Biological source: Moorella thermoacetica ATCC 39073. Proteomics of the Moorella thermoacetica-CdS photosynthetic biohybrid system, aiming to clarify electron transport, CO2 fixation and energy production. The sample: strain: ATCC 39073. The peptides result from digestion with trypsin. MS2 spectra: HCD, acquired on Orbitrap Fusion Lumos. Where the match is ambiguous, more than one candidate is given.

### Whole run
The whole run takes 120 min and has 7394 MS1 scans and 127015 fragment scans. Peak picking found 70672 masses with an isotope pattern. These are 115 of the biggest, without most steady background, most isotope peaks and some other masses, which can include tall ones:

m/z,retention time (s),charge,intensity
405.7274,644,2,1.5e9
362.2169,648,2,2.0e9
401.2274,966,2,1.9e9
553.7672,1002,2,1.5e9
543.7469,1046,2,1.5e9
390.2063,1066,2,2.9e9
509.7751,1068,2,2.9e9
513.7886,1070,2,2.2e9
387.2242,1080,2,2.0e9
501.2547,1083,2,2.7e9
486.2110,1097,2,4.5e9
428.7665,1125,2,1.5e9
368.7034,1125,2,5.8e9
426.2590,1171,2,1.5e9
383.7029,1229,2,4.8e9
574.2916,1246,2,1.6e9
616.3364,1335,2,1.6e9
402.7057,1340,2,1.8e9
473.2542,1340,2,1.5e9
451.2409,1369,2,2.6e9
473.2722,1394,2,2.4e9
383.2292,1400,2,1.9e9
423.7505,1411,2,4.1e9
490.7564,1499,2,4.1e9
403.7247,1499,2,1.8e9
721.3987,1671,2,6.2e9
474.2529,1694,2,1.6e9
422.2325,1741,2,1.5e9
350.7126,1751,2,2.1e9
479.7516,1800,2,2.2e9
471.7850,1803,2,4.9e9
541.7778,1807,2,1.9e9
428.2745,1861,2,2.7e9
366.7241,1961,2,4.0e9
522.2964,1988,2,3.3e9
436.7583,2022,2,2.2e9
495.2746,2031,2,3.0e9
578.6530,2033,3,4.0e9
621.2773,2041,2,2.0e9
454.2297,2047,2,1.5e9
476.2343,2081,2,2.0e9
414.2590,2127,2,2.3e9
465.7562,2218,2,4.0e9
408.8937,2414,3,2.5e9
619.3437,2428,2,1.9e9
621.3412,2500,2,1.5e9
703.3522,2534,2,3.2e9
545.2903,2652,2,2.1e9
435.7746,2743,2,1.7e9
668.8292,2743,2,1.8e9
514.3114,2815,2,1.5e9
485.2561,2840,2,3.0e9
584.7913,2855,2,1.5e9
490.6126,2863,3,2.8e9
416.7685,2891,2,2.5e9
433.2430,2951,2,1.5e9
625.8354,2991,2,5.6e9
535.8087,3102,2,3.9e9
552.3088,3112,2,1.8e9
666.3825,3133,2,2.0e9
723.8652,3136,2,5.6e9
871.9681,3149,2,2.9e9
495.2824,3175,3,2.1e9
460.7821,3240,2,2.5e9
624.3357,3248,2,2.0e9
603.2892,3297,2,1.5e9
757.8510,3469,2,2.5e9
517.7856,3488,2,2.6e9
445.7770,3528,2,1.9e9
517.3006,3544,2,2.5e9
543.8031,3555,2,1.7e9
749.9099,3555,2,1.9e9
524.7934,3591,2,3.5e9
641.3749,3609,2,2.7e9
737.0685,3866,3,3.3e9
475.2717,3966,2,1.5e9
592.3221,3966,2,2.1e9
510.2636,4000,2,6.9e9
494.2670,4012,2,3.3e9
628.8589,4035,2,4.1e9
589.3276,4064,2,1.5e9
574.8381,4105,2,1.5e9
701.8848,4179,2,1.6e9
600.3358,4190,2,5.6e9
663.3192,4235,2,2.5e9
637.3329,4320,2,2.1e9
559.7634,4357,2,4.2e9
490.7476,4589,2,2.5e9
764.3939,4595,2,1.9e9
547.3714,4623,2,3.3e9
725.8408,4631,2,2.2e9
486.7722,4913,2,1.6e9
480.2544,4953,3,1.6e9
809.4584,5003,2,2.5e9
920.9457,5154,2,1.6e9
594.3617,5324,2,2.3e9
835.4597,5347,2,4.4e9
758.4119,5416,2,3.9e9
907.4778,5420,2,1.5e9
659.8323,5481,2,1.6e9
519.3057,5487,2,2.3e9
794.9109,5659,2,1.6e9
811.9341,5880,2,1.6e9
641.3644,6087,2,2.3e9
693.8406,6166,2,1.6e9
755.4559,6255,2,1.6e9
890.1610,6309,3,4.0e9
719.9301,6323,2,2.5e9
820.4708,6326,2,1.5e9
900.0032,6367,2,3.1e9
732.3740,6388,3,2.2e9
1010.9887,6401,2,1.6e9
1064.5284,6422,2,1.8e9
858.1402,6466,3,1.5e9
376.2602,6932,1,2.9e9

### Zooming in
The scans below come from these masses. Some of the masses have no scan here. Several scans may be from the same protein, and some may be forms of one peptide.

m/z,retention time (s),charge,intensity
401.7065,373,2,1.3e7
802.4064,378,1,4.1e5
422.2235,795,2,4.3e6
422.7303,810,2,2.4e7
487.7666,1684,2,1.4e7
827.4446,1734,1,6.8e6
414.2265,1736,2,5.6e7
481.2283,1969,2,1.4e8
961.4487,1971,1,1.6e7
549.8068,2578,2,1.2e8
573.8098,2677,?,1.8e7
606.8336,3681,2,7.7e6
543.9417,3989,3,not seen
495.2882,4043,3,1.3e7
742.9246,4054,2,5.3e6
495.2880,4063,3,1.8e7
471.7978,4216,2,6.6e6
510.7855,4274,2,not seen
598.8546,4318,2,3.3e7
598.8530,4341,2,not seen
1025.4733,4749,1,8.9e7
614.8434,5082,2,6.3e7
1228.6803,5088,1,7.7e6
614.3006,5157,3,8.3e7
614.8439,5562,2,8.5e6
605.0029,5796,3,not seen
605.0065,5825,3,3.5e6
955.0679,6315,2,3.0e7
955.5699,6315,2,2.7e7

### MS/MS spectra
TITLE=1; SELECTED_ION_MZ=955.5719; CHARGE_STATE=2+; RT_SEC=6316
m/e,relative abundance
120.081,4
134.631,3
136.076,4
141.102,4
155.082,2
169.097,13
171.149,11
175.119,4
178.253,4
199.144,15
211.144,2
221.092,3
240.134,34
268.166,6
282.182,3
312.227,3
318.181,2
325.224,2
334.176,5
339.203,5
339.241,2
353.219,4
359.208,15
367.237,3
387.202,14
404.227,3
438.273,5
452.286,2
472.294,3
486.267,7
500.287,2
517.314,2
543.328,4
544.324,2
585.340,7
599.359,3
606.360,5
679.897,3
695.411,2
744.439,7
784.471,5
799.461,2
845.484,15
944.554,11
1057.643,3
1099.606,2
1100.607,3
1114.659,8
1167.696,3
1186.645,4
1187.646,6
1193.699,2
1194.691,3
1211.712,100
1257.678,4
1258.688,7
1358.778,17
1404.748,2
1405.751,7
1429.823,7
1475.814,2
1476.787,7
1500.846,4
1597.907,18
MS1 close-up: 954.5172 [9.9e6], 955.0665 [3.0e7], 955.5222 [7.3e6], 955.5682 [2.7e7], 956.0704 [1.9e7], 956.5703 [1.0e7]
Proposed peptide: VVLPAAFPGLVTGGIITAGR at M+1
Chance of being right: 99%
Other contenders: none in contention
Fragment annotation: 120.081 = imm(F), 141.102 = int(PA-CO), 155.082 = int(PG), 169.097 = int(PA), 171.149 = a2, 175.119 = y1, 199.144 = b2, 211.144 = int(LP), 240.134 = int(PAA), 268.166 = int(PGL), 282.182 = int(LPA), 312.227 = b3, 353.219 = int(LPAA), 367.237 = int(PGLV), 387.202 = y4-NH3, 404.227 = y4, 500.287 = y5-NH3, 517.314 = y5, 606.360 = y13^2, 679.897 = y14^2, 744.439 = y8, 799.461 = y17^2, 845.484 = y9, 944.554 = y10, 1057.643 = y11, 1114.659 = y12, 1193.699 = y13-H2O, 1194.691 = y13-NH3, 1211.712 = y13, 1358.778 = y14, 1429.823 = y15, 1500.846 = y16, 1597.907 = y17

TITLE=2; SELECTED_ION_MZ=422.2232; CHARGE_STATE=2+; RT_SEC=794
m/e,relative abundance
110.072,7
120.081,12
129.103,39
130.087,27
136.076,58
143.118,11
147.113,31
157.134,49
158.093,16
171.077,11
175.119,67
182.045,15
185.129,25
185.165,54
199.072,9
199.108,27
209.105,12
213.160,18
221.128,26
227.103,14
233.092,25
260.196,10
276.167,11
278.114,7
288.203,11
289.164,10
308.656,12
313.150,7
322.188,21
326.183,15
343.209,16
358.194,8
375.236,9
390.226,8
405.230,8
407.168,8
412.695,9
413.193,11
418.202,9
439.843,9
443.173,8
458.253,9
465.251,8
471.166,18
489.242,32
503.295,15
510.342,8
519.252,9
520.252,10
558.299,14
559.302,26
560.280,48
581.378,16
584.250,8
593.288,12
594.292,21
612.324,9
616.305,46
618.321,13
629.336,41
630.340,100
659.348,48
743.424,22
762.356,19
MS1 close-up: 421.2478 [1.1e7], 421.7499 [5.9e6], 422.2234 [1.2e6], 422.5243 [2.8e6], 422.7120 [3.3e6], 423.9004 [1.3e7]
Proposed peptide: DM[+15.9949]AHILK
Chance of being right: 90%
Other contenders: none in contention
Fragment annotation: 110.072 = imm(H), 129.103 = y1-H2O, 130.087 = y1-NH3, 147.113 = y1, 199.072 = b2-CH4SO, 260.196 = y2, 390.226 = precursor-CH4SO^2, 407.168 = b4-CH4SO, 443.173 = a4, 471.166 = b4, 510.342 = y4, 520.252 = b5-CH4SO, 581.378 = y5, 584.250 = b5

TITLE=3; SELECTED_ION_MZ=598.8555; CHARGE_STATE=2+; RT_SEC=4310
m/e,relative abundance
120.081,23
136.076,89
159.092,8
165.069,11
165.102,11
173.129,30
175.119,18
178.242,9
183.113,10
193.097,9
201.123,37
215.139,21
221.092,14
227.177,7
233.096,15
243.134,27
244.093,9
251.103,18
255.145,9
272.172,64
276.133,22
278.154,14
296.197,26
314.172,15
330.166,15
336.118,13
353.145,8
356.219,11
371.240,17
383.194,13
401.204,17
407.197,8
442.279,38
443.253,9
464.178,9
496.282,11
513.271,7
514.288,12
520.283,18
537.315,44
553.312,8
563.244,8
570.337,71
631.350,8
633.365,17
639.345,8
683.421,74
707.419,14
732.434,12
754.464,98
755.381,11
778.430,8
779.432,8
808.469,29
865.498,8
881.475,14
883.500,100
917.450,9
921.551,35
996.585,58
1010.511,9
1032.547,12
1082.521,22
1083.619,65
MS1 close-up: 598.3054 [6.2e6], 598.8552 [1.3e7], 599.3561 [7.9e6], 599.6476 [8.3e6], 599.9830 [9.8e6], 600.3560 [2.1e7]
Proposed peptide: ISLEALQAVPR
Chance of being right: 99%
Other contenders: none in contention
Fragment annotation: 173.129 = a2, 175.119 = y1, 183.113 = b2-H2O, 201.123 = b2, 215.139 = int(LE-CO), 243.134 = int(LE), 255.145 = y2-NH3, 272.172 = y2, 296.197 = b3-H2O, 314.172 = int(LEA), 330.166 = int(SLE), 371.240 = y3, 401.204 = int(SLEA), 442.279 = y4, 443.253 = b4, 496.282 = b5-H2O, 514.288 = b5, 553.312 = y5-NH3, 570.337 = y5, 683.421 = y6, 754.464 = y7, 865.498 = y8-H2O, 883.500 = y8, 996.585 = y9, 1083.619 = y10

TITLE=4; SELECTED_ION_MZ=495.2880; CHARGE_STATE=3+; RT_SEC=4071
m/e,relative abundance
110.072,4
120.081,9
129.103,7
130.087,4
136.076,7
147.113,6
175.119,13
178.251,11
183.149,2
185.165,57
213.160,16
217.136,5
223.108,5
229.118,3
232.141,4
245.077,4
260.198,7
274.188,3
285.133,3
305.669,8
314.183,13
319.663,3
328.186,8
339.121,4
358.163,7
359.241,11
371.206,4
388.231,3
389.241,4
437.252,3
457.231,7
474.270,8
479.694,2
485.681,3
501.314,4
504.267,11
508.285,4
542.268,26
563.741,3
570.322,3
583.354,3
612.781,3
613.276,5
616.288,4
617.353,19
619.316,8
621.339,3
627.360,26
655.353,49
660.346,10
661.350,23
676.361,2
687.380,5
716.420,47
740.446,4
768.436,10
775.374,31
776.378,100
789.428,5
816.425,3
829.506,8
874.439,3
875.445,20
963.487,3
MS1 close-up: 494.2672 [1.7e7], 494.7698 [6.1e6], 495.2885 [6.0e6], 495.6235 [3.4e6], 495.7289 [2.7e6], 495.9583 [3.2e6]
Proposed peptide: VRDGNIIVLDELK
Chance of being right: 99%
Other contenders: none in contention
Fragment annotation: 120.081 = b2-NH3^2, 129.103 = y1-H2O, 130.087 = y1-NH3, 147.113 = y1, 260.198 = y2, 358.163 = int(LDE), 371.206 = b3, 389.241 = y3, 457.231 = int(VLDE), 504.267 = y4, 542.268 = b5, 617.353 = y5, 627.360 = a6, 655.353 = b6, 716.420 = y6, 740.446 = a7, 768.436 = b7, 829.506 = y7
Probable co-eluting peptide: LVDWDAIR (2+, m/z 494.27): 175.119 = y1, 213.160 = b2, 328.186 = b3, 359.241 = y3, 474.270 = y4, 660.346 = y5, 775.374 = y6, 874.439 = y7

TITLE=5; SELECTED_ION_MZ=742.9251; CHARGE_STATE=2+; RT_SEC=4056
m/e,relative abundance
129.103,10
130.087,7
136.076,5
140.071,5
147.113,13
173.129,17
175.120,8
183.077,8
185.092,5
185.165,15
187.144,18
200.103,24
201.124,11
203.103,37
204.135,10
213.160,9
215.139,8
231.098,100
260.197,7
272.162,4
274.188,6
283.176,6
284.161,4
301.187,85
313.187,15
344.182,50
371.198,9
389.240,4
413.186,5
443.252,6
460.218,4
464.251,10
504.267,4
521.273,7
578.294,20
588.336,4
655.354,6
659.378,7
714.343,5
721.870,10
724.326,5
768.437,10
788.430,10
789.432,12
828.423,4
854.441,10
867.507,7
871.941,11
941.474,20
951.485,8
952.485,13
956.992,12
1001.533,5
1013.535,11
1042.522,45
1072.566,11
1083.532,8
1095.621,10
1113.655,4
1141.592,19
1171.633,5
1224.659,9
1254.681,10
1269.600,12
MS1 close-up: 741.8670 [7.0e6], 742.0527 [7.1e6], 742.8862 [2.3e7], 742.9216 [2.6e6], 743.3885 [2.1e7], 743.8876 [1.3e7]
Proposed peptide: VRDGNIIVLDELK at M+1
Chance of being right: 90%
Other contenders: none in contention
Fragment annotation: 129.103 = y1-H2O, 130.087 = y1-NH3, 147.113 = y1, 260.197 = y2, 389.240 = y3, 504.267 = y4, 655.354 = b6, 768.437 = b7, 867.507 = b8, 1095.621 = b10, 1113.655 = y10, 1224.659 = b11

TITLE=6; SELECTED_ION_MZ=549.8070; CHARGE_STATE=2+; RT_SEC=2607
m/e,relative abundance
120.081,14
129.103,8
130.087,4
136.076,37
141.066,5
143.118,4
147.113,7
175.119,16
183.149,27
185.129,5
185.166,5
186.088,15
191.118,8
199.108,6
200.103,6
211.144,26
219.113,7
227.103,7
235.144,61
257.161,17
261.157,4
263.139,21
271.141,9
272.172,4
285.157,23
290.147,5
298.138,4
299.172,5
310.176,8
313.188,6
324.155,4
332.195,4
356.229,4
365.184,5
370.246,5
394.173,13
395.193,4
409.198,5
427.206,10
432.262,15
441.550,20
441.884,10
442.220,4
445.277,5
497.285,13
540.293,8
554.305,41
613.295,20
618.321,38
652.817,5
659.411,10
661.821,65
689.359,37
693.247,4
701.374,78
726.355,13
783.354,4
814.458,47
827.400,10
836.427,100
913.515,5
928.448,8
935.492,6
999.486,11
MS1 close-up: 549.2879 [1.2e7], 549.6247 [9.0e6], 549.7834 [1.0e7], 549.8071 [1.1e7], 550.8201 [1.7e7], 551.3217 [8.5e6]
Proposed peptide: GGAVIFGPQPR
Chance of being right: 99%
Other contenders: none in contention
Fragment annotation: 120.081 = imm(F), 175.119 = y1, 186.088 = b3, 257.161 = a4, 272.172 = y2, 285.157 = b4, 497.285 = y4, 554.305 = y5, 701.374 = y6, 814.458 = y7
Probable co-eluting peptide: LPIPPEATTGEIHDR (3+, m/z 549.29): 211.144 = b2, 290.147 = y2, 427.206 = y3, 540.293 = y4, 726.355 = y6, 827.400 = y7, 928.448 = y8, 999.486 = y9

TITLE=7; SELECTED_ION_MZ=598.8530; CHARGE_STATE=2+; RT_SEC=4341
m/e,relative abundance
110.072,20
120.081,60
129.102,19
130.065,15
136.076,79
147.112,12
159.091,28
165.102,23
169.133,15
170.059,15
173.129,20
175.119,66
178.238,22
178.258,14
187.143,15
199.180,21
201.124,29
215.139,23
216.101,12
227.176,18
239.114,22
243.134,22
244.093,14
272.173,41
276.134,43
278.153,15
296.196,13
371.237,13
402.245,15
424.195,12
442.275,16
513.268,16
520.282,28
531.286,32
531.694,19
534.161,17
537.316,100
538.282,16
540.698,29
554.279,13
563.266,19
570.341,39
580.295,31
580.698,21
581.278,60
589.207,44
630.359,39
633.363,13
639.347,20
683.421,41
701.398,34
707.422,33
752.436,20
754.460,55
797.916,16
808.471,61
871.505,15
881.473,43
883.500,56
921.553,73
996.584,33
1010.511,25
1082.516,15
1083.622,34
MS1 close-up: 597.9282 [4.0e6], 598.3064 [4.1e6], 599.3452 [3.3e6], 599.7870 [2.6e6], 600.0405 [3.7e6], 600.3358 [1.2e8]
The same precursor as scan 3. Shared peaks include that scan's y3, y4, y5, y6, y7, y8, y9 and y10.
Proposed peptide: ISLEALQAVPR
Chance of being right: 99%
Other contenders: none in contention
Fragment annotation: 173.129 = a2, 175.119 = y1, 201.124 = b2, 272.173 = y2, 296.196 = b3-H2O, 371.237 = y3, 442.275 = y4, 570.341 = y5, 683.421 = y6, 754.460 = y7, 883.500 = y8, 996.584 = y9, 1083.622 = y10

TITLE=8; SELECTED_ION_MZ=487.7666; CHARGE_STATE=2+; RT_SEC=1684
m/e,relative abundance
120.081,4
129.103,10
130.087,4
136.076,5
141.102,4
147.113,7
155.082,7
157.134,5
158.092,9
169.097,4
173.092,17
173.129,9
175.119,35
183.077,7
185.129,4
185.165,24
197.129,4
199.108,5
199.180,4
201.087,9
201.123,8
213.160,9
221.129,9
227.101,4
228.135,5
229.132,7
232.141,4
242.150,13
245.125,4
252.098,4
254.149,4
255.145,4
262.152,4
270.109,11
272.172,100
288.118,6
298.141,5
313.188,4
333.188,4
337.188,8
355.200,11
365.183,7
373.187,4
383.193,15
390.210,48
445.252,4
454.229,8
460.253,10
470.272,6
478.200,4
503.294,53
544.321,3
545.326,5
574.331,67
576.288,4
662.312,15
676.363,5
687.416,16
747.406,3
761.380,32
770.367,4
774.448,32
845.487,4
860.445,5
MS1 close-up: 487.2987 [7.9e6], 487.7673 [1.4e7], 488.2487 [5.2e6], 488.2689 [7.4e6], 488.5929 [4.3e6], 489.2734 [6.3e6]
Proposed peptide: EASLALGASR
Chance of being right: 99%
Other contenders: none in contention
Fragment annotation: 157.134 = int(LA-CO), 158.092 = y1-NH3, 173.092 = a2, 173.129 = int(SL-CO), 175.119 = y1, 183.077 = b2-H2O, 185.129 = int(LA), 201.087 = b2, 201.123 = int(SL), 242.150 = int(ALG), 245.125 = y2-NH3, 262.152 = y2, 270.109 = b3-H2O, 288.118 = b3, 313.188 = int(ALGA), 333.188 = y3, 373.187 = y4-NH3, 383.193 = b4-H2O, 390.210 = y4, 454.229 = b5-H2O, 503.294 = y5, 574.331 = y6, 687.416 = y7, 774.448 = y8, 845.487 = y9
Probable co-eluting peptide: IVVSDVEGR (2+, m/z 487.27): 213.160 = b2, 232.141 = y2, 460.253 = y4, 662.312 = y6, 761.380 = y7, 860.445 = y8

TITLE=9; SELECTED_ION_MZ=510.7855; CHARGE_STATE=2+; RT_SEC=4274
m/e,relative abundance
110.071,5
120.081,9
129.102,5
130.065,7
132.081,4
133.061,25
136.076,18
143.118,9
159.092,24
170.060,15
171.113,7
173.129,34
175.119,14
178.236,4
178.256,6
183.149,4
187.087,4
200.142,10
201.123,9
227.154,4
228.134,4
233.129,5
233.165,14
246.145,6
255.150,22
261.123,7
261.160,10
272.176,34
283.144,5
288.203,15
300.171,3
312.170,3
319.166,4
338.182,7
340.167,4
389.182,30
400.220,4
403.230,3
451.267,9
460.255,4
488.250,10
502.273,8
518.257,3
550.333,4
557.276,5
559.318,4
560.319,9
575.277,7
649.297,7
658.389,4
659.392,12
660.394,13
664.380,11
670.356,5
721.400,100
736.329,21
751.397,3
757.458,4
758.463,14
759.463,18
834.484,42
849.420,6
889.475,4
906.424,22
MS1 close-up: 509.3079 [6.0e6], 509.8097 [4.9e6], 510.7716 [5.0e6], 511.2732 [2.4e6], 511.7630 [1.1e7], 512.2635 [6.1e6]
Proposed peptide: WLGNVLYR
Chance of being right: 99%
Other contenders: none in contention
Fragment annotation: 136.076 = imm(Y), 159.092 = imm(W), 175.119 = y1, 272.176 = a2, 300.171 = b2, 338.182 = y2, 451.267 = y3, 502.273 = precursor-NH3^2, 550.333 = y4, 664.380 = y5, 721.400 = y6, 834.484 = y7
Probable co-eluting peptide: IGLSMDDLR (2+, m/z 510.26): 171.113 = b2, 288.203 = y2, 403.230 = y3, 518.257 = y4, 649.297 = y5, 736.329 = y6, 849.420 = y7

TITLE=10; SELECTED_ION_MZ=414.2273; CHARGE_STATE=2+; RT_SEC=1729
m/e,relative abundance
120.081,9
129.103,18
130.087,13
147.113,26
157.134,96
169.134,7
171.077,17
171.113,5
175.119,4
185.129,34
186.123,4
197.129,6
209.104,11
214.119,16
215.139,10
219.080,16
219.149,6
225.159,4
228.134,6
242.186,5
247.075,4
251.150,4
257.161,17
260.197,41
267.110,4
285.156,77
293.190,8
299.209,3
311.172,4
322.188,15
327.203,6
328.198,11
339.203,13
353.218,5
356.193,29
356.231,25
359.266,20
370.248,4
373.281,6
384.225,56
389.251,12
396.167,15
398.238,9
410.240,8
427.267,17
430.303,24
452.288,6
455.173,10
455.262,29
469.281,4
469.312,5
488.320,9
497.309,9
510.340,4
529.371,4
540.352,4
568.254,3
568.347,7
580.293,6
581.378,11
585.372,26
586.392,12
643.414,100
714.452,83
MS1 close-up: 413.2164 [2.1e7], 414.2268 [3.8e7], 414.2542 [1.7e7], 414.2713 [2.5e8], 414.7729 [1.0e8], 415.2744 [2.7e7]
Compared with scan 2, the neutral mass is about 15.99 Da lighter. Recurring here: scan 2's y1, y2, y4 and y5. Moved by the same mass: scan 2's b4 to 455.173, b5 to 568.254.
Proposed peptide: DMAHILK
Chance of being right: 90%
Other contenders: none in contention
Fragment annotation: 129.103 = y1-H2O, 130.087 = y1-NH3, 147.113 = y1, 219.080 = a2, 242.186 = y2-H2O, 247.075 = b2, 260.197 = y2, 373.281 = y3, 455.173 = b4, 510.340 = y4, 568.254 = b5, 581.378 = y5
Probable co-eluting peptide: LAGGVAVIK (2+, m/z 414.27): 185.129 = b2, 359.266 = y3, 398.238 = b5, 430.303 = y4, 469.281 = b6, 529.371 = y5, 568.347 = b7, 586.392 = y6, 643.414 = y7, 714.452 = y8

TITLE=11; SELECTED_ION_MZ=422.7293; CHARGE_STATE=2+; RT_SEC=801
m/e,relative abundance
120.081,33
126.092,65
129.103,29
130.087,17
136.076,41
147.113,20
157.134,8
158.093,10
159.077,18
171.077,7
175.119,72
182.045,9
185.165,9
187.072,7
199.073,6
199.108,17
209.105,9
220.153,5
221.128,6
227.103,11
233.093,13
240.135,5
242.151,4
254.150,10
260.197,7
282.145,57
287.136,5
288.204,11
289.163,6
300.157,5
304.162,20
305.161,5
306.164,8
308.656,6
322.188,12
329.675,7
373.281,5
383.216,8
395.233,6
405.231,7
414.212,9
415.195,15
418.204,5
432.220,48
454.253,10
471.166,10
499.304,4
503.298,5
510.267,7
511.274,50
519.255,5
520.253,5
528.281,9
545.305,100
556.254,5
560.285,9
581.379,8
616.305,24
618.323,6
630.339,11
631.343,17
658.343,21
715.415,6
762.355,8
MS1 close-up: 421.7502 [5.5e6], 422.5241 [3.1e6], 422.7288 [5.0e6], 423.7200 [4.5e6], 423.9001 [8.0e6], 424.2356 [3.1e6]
Proposed peptide: DM[+15.9949]AHILK at M+1
Chance of being right: 40%
Other contenders: none in contention
Fragment annotation: 129.103 = y1-H2O, 130.087 = y1-NH3, 147.113 = y1, 199.073 = b2-CH4SO, 260.197 = y2, 373.281 = y3, 471.166 = b4, 520.253 = b5-CH4SO, 581.379 = y5

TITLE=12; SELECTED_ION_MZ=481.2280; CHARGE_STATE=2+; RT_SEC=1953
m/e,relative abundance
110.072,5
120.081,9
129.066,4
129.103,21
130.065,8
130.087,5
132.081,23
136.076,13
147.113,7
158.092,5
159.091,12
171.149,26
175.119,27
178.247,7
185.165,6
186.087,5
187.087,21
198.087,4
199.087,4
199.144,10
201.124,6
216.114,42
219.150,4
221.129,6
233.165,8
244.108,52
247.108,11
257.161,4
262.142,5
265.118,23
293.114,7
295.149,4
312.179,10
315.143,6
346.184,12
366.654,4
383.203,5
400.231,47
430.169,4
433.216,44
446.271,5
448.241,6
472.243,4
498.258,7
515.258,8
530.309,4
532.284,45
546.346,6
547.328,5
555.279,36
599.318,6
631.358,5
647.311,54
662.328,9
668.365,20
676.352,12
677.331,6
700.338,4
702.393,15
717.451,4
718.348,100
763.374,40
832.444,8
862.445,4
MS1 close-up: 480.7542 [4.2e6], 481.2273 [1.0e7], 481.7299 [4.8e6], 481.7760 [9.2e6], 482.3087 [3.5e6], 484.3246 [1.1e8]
Proposed peptide: GWADVSGGGR
Chance of being right: 99%
Other contenders: none in contention
Fragment annotation: 158.092 = y1-NH3, 159.091 = imm(W), 175.119 = y1, 216.114 = a2, 244.108 = b2, 315.143 = b3, 346.184 = y4, 430.169 = b4, 433.216 = y5, 515.258 = y6-NH3, 532.284 = y6, 647.311 = y7, 700.338 = y8-H2O, 718.348 = y8
Probable co-eluting peptide: GAGVEVSVDK (2+, m/z 480.75): 129.066 = b2, 147.113 = y1, 186.087 = b3, 262.142 = y2, 448.241 = y4, 676.352 = y6, 832.444 = y8

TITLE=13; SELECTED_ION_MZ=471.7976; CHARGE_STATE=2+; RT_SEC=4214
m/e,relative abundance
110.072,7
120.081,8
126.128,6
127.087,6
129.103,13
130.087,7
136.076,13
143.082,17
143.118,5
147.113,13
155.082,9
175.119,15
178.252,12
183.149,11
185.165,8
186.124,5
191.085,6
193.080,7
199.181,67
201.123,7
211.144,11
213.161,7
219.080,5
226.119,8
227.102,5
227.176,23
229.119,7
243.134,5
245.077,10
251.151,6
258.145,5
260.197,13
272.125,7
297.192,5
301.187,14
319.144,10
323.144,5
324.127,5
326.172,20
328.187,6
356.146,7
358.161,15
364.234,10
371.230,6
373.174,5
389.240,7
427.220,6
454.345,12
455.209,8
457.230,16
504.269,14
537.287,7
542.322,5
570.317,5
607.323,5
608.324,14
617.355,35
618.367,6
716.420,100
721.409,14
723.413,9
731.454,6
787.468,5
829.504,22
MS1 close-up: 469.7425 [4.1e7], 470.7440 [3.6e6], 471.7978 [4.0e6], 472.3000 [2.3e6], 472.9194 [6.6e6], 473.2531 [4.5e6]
Relative to scan 4, the neutral mass is about 541.26 Da lighter. The peaks in common include that scan's y1, y2, y3, y4, y5, y6 and y7. Moved by the same mass: scan 4's b7 to 227.176 (b2 here).
Proposed peptide: IIVLDELK
Chance of being right: 65%
Other contenders: LIVLDELK (confidence 35%)
I/L variants: identical fragment masses.
Fragment annotation (top candidate): 129.103 = y1-H2O, 130.087 = y1-NH3, 147.113 = y1, 185.165 = int(IV-CO), 199.181 = a2, 201.123 = int(LD-CO), 213.161 = int(IV), 227.176 = b2, 229.119 = int(LD), 243.134 = int(EL), 245.077 = int(DE), 260.197 = y2, 328.187 = int(VLD), 358.161 = int(LDE), 371.230 = y3-H2O, 389.240 = y3, 457.230 = int(VLDE), 504.269 = y4, 617.355 = y5, 716.420 = y6, 829.504 = y7

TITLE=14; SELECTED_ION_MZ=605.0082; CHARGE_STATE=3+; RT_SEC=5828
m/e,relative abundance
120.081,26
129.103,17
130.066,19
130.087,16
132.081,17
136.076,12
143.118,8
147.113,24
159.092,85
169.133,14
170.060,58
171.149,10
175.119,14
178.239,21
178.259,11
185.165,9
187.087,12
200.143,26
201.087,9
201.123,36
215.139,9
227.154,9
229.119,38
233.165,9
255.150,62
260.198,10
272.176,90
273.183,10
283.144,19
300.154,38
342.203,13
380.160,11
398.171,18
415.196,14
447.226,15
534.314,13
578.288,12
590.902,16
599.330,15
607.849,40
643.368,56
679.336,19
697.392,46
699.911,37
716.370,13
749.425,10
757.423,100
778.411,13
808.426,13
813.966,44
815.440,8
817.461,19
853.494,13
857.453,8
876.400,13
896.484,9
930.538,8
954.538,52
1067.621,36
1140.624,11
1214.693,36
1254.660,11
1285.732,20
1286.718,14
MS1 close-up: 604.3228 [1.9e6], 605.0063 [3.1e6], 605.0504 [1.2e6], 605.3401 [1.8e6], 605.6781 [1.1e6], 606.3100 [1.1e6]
Proposed peptide: WLDLAFITRPPENLK
Chance of being right: 99%
Other contenders: none in contention
Fragment annotation: 120.081 = imm(F), 129.103 = y1-H2O, 130.087 = y1-NH3, 147.113 = y1, 159.092 = imm(W), 201.123 = int(LD-CO), 215.139 = int(IT), 229.119 = int(LD), 260.198 = y2, 272.176 = a2, 300.154 = int(DLA), 342.203 = int(LDL), 415.196 = b3, 447.226 = int(DLAF), 534.314 = y9^2, 607.849 = y10^2, 643.368 = y11^2, 697.392 = y6, 699.911 = y12^2, 757.423 = y13^2, 813.966 = y14^2, 853.494 = y7, 954.538 = y8, 1067.621 = y9, 1214.693 = y10, 1285.732 = y11

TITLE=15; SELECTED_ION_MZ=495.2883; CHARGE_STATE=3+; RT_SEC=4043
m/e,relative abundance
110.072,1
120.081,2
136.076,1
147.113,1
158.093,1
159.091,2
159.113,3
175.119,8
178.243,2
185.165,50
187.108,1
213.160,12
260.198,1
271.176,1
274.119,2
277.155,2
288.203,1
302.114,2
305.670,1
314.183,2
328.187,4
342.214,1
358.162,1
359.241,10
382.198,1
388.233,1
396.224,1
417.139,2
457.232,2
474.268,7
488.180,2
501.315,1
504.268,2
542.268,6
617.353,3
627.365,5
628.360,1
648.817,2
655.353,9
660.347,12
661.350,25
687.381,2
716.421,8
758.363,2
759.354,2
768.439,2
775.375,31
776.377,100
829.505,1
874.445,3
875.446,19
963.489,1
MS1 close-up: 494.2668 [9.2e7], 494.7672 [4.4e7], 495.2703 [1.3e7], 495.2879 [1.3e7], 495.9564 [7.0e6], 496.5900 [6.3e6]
The same precursor as scan 4 and at about the same time. The peaks in common include scan 4's b6, b7, y1, y2, y4, y5, y6 and y7.
Proposed peptide: VRDGNIIVLDELK
Chance of being right: 90%
Other contenders: none in contention
Fragment annotation: 120.081 = b2-NH3^2, 147.113 = y1, 260.198 = y2, 504.268 = y4, 542.268 = b5, 617.353 = y5, 655.353 = b6, 716.421 = y6, 768.439 = b7, 829.505 = y7
Probable co-eluting peptide: LVDWDAIR (2+, m/z 494.27): 175.119 = y1, 213.160 = b2, 288.203 = y2, 328.187 = b3, 359.241 = y3, 474.268 = y4, 660.347 = y5, 775.375 = y6, 874.445 = y7

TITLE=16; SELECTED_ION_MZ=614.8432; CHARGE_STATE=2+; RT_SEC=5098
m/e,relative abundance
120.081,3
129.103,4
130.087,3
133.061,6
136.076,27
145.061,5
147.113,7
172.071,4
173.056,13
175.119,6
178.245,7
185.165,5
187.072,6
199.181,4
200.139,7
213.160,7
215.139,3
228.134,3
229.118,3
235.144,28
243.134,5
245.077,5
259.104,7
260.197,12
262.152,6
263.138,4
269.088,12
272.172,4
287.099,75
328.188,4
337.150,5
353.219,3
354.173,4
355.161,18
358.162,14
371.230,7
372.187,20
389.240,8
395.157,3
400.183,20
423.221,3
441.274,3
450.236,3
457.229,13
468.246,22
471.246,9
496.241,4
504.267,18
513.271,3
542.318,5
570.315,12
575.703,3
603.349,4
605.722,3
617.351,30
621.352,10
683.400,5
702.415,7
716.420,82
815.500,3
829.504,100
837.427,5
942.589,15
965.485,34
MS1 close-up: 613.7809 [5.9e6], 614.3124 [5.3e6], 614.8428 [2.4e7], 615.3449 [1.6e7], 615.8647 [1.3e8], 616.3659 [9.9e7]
Against scan 4, this peptide measures about 255.17 Da lighter. The peaks in common include scan 4's y1, y2, y3, y4, y5, y6 and y7. Moved by the same mass: scan 4's b5 to 287.099 (b3 here), b6 to 400.183 (b4 here), b7 to 513.271 (b5 here).
Proposed peptide: DGNIIVLDELK
Chance of being right: 99%
Other contenders: none in contention
Fragment annotation: 129.103 = y1-H2O, 130.087 = y1-NH3, 145.061 = a2, 147.113 = y1, 172.071 = int(GN), 173.056 = b2, 185.165 = int(IV-CO), 200.139 = int(NI-CO), 213.160 = int(IV), 215.139 = int(EL-CO), 228.134 = int(NI), 229.118 = int(LD), 243.134 = int(EL), 245.077 = int(DE), 259.104 = a3, 260.197 = y2, 269.088 = b3-H2O, 287.099 = b3, 328.188 = int(VLD), 358.162 = int(LDE), 371.230 = y3-H2O, 372.187 = a4, 389.240 = y3, 400.183 = b4, 441.274 = int(IVLD), 457.229 = int(VLDE), 471.246 = int(LDEL), 496.241 = b5-NH3, 504.267 = y4, 513.271 = b5, 617.351 = y5, 716.420 = y6, 829.504 = y7, 942.589 = y8

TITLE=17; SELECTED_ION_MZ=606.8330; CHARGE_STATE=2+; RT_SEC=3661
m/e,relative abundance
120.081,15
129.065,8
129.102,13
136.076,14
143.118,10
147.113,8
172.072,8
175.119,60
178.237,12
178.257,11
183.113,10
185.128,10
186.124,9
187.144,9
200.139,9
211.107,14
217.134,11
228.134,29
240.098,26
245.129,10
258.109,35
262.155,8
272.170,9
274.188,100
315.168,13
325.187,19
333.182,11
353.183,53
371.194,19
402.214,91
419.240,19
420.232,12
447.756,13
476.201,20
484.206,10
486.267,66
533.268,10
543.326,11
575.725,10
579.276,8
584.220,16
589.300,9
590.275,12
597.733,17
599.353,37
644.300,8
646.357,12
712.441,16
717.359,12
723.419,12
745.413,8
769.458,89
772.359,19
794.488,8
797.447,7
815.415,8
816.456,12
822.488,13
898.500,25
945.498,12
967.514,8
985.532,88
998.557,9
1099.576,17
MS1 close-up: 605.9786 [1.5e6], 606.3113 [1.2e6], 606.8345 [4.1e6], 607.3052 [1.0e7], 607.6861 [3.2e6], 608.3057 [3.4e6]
Proposed peptide: INSEGLIPDVR
Chance of being right: 99%
Other contenders: none in contention
Fragment annotation: 175.119 = y1, 200.139 = a2, 211.107 = b2-NH3, 228.134 = b2, 274.188 = y2, 315.168 = b3, 484.206 = b5-NH3, 486.267 = y4, 599.353 = y5, 712.441 = y6, 769.458 = y7, 898.500 = y8, 967.514 = y9-H2O, 985.532 = y9, 1099.576 = y10
Probable co-eluting peptide: RDDGSLAGVEAVIDKDR (3+, m/z 605.98): 533.268 = y4, 644.300 = b6, 646.357 = y5, 772.359 = b8, 816.456 = y7, 945.498 = y8

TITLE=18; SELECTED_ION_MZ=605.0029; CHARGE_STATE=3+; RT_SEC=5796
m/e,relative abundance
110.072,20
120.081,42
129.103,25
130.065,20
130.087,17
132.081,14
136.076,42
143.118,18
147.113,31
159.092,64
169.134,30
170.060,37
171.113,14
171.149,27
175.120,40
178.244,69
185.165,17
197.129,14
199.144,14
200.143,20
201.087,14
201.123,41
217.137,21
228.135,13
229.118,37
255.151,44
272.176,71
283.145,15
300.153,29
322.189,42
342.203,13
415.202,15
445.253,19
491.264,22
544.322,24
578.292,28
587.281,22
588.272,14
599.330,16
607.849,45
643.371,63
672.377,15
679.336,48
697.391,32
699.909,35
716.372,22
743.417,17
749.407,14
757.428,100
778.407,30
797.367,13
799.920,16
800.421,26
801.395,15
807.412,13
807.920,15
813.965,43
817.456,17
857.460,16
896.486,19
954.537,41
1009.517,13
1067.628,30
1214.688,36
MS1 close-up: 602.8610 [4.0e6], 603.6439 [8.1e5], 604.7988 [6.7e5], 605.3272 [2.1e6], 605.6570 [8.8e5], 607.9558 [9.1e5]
The same precursor as scan 14. The peaks in common include that scan's y8, y9, y10, y10^2, y11^2, y12^2, y13^2 and y14^2.
Proposed peptide: WLDLAFITRPPENLK
Chance of being right: 99%
Other contenders: none in contention
Fragment annotation: 120.081 = imm(F), 129.103 = y1-H2O, 130.087 = y1-NH3, 147.113 = y1, 159.092 = imm(W), 272.176 = a2, 342.203 = int(LDL), 415.202 = b3, 599.330 = b5, 607.849 = y10^2, 643.371 = y11^2, 697.391 = y6, 699.909 = y12^2, 757.428 = y13^2, 813.965 = y14^2, 954.537 = y8, 1067.628 = y9, 1214.688 = y10

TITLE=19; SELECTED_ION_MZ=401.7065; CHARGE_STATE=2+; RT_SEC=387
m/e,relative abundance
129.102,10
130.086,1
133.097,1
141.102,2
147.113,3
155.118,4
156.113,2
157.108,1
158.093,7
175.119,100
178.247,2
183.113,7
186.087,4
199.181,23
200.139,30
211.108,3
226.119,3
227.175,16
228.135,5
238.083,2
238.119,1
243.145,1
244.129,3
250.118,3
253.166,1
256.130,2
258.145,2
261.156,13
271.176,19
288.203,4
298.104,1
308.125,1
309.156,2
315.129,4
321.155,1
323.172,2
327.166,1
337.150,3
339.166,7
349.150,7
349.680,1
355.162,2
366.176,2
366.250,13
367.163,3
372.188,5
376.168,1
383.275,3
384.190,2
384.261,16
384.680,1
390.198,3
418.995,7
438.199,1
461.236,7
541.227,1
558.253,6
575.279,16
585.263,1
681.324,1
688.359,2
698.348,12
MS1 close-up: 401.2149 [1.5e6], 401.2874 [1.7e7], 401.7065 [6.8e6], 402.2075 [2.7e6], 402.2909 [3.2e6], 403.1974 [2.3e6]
Proposed peptide: NLNAENK
Chance of being right: 99%
Other contenders: none in contention
Fragment annotation: 129.102 = y1-H2O, 130.086 = y1-NH3, 147.113 = y1, 200.139 = a2, 211.108 = b2-NH3, 228.135 = b2, 243.145 = y2-H2O, 244.129 = y2-NH3, 261.156 = y2, 315.129 = int(NAE), 372.188 = y3-H2O, 390.198 = y3, 461.236 = y4, 558.253 = y5-NH3, 575.279 = y5, 688.359 = y6

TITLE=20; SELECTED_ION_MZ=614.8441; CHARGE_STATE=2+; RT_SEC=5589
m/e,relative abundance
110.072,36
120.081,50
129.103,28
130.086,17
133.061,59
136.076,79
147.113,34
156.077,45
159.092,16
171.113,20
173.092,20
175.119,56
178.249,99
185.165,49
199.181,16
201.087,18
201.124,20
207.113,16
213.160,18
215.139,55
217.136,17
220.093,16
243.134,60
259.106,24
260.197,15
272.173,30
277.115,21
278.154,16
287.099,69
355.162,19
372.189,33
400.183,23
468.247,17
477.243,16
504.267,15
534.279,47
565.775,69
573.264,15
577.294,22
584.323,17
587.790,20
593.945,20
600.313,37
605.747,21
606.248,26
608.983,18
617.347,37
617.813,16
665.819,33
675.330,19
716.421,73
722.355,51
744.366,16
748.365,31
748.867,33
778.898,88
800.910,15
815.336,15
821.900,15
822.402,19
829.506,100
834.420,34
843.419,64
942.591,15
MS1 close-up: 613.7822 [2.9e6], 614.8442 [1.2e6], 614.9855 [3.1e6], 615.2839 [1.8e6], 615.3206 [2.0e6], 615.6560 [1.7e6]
Same precursor as scan 16, but 8 min later. The peaks in common include that scan's b4, y1, y2, y4, y5, y6, y7 and y8.
Proposed peptide: DGNIIVLDELK
Chance of being right: 99%
Other contenders: none in contention
Fragment annotation: 129.103 = y1-H2O, 130.086 = y1-NH3, 147.113 = y1, 259.106 = a3, 260.197 = y2, 287.099 = b3, 372.189 = a4, 400.183 = b4, 504.267 = y4, 617.347 = y5, 716.421 = y6, 829.506 = y7, 942.591 = y8

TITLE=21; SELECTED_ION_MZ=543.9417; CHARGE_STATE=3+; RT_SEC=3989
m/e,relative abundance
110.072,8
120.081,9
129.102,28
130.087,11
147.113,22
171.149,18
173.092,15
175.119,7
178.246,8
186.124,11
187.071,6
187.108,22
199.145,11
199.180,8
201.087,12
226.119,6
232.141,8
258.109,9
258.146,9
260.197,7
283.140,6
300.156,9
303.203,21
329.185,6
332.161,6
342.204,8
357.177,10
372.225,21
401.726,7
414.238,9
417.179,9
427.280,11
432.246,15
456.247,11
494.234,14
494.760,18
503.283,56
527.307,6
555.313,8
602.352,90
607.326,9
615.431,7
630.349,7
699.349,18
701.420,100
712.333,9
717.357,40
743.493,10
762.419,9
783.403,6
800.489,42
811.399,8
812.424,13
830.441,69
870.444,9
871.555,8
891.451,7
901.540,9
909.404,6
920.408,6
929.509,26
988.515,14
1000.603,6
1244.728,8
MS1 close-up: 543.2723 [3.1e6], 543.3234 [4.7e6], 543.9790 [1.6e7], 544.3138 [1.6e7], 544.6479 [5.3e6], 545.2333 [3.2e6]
Proposed peptide: unassigned
Seems to contain ions of: AEGKPFSIVVVAEGVK (3+, m/z 543.98): 147.113 = y1, 201.087 = b2, 258.109 = b3, 303.203 = y3, 432.246 = y4, 503.283 = y5, 602.352 = y6, 701.420 = y7, 717.357 = b7, 800.489 = y8, 830.441 = b8, 929.509 = b9, 1000.603 = y10, 1244.728 = y12

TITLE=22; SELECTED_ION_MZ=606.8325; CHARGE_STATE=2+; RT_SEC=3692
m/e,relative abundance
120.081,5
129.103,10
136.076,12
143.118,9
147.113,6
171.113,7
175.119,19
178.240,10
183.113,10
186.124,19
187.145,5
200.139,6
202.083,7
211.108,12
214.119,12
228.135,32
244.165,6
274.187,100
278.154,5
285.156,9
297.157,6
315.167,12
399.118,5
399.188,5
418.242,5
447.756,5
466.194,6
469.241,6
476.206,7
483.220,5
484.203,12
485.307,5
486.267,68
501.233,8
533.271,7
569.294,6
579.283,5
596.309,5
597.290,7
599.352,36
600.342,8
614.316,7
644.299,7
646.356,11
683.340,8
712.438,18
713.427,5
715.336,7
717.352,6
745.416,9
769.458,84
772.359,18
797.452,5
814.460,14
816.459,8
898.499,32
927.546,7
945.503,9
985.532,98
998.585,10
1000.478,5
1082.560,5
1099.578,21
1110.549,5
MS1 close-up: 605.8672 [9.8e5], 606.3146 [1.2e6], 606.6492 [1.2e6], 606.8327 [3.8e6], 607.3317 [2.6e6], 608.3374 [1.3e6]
The same precursor as scan 17. The peaks in common include scan 17's y2, y4, y5, y6, y7, y8, y9 and y10.
Proposed peptide: INSEGLIPDVR
Chance of being right: 99%
Other contenders: none in contention
Fragment annotation: 143.118 = int(GL-CO), 171.113 = int(GL), 175.119 = y1, 200.139 = a2, 202.083 = int(NS), 211.108 = b2-NH3, 228.135 = b2, 274.187 = y2, 297.157 = b3-H2O, 315.167 = b3, 469.241 = y4-NH3, 483.220 = b5-H2O, 484.203 = b5-NH3, 486.267 = y4, 501.233 = b5, 596.309 = b6-H2O, 597.290 = b6-NH3, 599.352 = y5, 614.316 = b6, 712.438 = y6, 769.458 = y7, 898.499 = y8, 985.532 = y9, 1099.578 = y10
Probable co-eluting peptide: RDDGSLAGVEAVIDKDR (3+, m/z 605.98): 418.242 = y3, 533.271 = y4, 644.299 = b6, 646.356 = y5, 715.336 = b7, 772.359 = b8, 816.459 = y7, 945.503 = y8

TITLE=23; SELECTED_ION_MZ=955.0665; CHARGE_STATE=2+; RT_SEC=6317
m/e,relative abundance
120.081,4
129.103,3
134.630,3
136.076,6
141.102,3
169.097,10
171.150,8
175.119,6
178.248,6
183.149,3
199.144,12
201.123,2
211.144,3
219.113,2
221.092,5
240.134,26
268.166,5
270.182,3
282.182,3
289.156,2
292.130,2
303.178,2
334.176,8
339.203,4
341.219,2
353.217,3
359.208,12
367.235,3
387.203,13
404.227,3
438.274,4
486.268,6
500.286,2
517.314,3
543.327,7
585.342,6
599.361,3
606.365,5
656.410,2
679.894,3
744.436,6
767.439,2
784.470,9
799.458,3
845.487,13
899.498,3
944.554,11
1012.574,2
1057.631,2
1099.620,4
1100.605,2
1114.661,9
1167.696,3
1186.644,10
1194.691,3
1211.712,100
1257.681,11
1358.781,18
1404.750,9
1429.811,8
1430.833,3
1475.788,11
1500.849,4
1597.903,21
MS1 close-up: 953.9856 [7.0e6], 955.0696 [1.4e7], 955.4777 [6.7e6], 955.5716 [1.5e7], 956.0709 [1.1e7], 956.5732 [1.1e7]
Proposed peptide: VVLPAAFPGLVTGGIITAGR
Chance of being right: 99%
Other contenders: none in contention
Fragment annotation: 120.081 = imm(F), 141.102 = int(PA-CO), 169.097 = int(PA), 171.150 = a2, 175.119 = y1, 183.149 = int(LP-CO), 199.144 = b2, 201.123 = int(VT), 211.144 = int(LP), 219.113 = int(AF), 240.134 = int(PAA), 268.166 = int(PGL), 270.182 = int(GLV), 282.182 = int(LPA), 303.178 = y3, 341.219 = int(GGII), 353.217 = int(LPAA), 367.235 = int(PGLV), 387.203 = y4-NH3, 404.227 = y4, 500.286 = y5-NH3, 517.314 = y5, 606.365 = y13^2, 679.894 = y14^2, 744.436 = y8, 799.458 = y17^2, 845.487 = y9, 944.554 = y10, 1057.631 = y11, 1114.661 = y12, 1194.691 = y13-NH3, 1211.712 = y13, 1358.781 = y14, 1429.811 = y15, 1500.849 = y16, 1597.903 = y17
Probable co-eluting peptide: YGLVAFASSLDQIGPITR (2+, m/z 954.52): 221.092 = b2, 334.176 = b3, 543.327 = y5, 656.410 = y6, 784.470 = y7, 899.498 = y8, 1012.574 = y9, 1099.620 = y10, 1186.644 = y11, 1257.681 = y12, 1404.750 = y13, 1475.788 = y14

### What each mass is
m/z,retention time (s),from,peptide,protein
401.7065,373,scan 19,NLNAENK,rplD
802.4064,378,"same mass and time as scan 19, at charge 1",NLNAENK,rplD
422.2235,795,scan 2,DM[+15.9949]AHILK,rplD
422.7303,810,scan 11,DM[+15.9949]AHILK at M+1 (only a guess),"rplD, if the peptide is right"
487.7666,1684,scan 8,EASLALGASR,Phosphate transport system permease protein PstA (Q2RM87)
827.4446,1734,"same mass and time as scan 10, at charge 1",DMAHILK,rplD
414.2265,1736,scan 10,DMAHILK,rplD
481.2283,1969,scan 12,GWADVSGGGR,rplD
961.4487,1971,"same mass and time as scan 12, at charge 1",GWADVSGGGR,rplD
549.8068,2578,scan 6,GGAVIFGPQPR,rplD
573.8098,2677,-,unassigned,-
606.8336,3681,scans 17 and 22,INSEGLIPDVR,Phosphate transport system permease protein PstA (Q2RM87)
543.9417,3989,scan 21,unassigned,-
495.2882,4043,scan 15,VRDGNIIVLDELK,rplD
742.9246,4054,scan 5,VRDGNIIVLDELK at M+1,rplD
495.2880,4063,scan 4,VRDGNIIVLDELK,rplD
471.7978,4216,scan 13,IIVLDELK (I or L uncertain),rplD
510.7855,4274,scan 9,WLGNVLYR,Phosphate transport system permease protein PstA (Q2RM87)
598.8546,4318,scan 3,ISLEALQAVPR,Phosphate transport system permease protein PstA (Q2RM87)
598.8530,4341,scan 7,ISLEALQAVPR,Phosphate transport system permease protein PstA (Q2RM87)
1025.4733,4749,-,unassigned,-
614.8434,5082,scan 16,DGNIIVLDELK,rplD
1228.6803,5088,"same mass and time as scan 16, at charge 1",DGNIIVLDELK,rplD
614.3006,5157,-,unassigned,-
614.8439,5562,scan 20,DGNIIVLDELK,rplD
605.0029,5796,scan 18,WLDLAFITRPPENLK,Phosphate transport system permease protein PstA (Q2RM87)
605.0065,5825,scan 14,WLDLAFITRPPENLK,Phosphate transport system permease protein PstA (Q2RM87)
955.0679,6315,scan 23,VVLPAAFPGLVTGGIITAGR,Phosphate transport system permease protein PstA (Q2RM87)
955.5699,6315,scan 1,VVLPAAFPGLVTGGIITAGR at M+1,Phosphate transport system permease protein PstA (Q2RM87)

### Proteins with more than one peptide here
- Scans 1, 3, 7, 8, 9, 14, 17, 18, 22 and 23: 6 peptides of Phosphate transport system permease protein PstA (Moth_0113, Q2RM87). These scans cover residues 39-53, 167-177, 181-190, 197-216, 265-275 and 298-305 of its 310 residues.
- Scans 2, 4, 5, 6, 10, 12, 13, 15, 16, 19 and 20: 7 peptides of Large ribosomal subunit protein uL4 (rplD, Q2RFP8). These scans cover residues 53-62, 85-95, 118-130 and 138-151 of its 207 residues. Scan 11 may belong here too.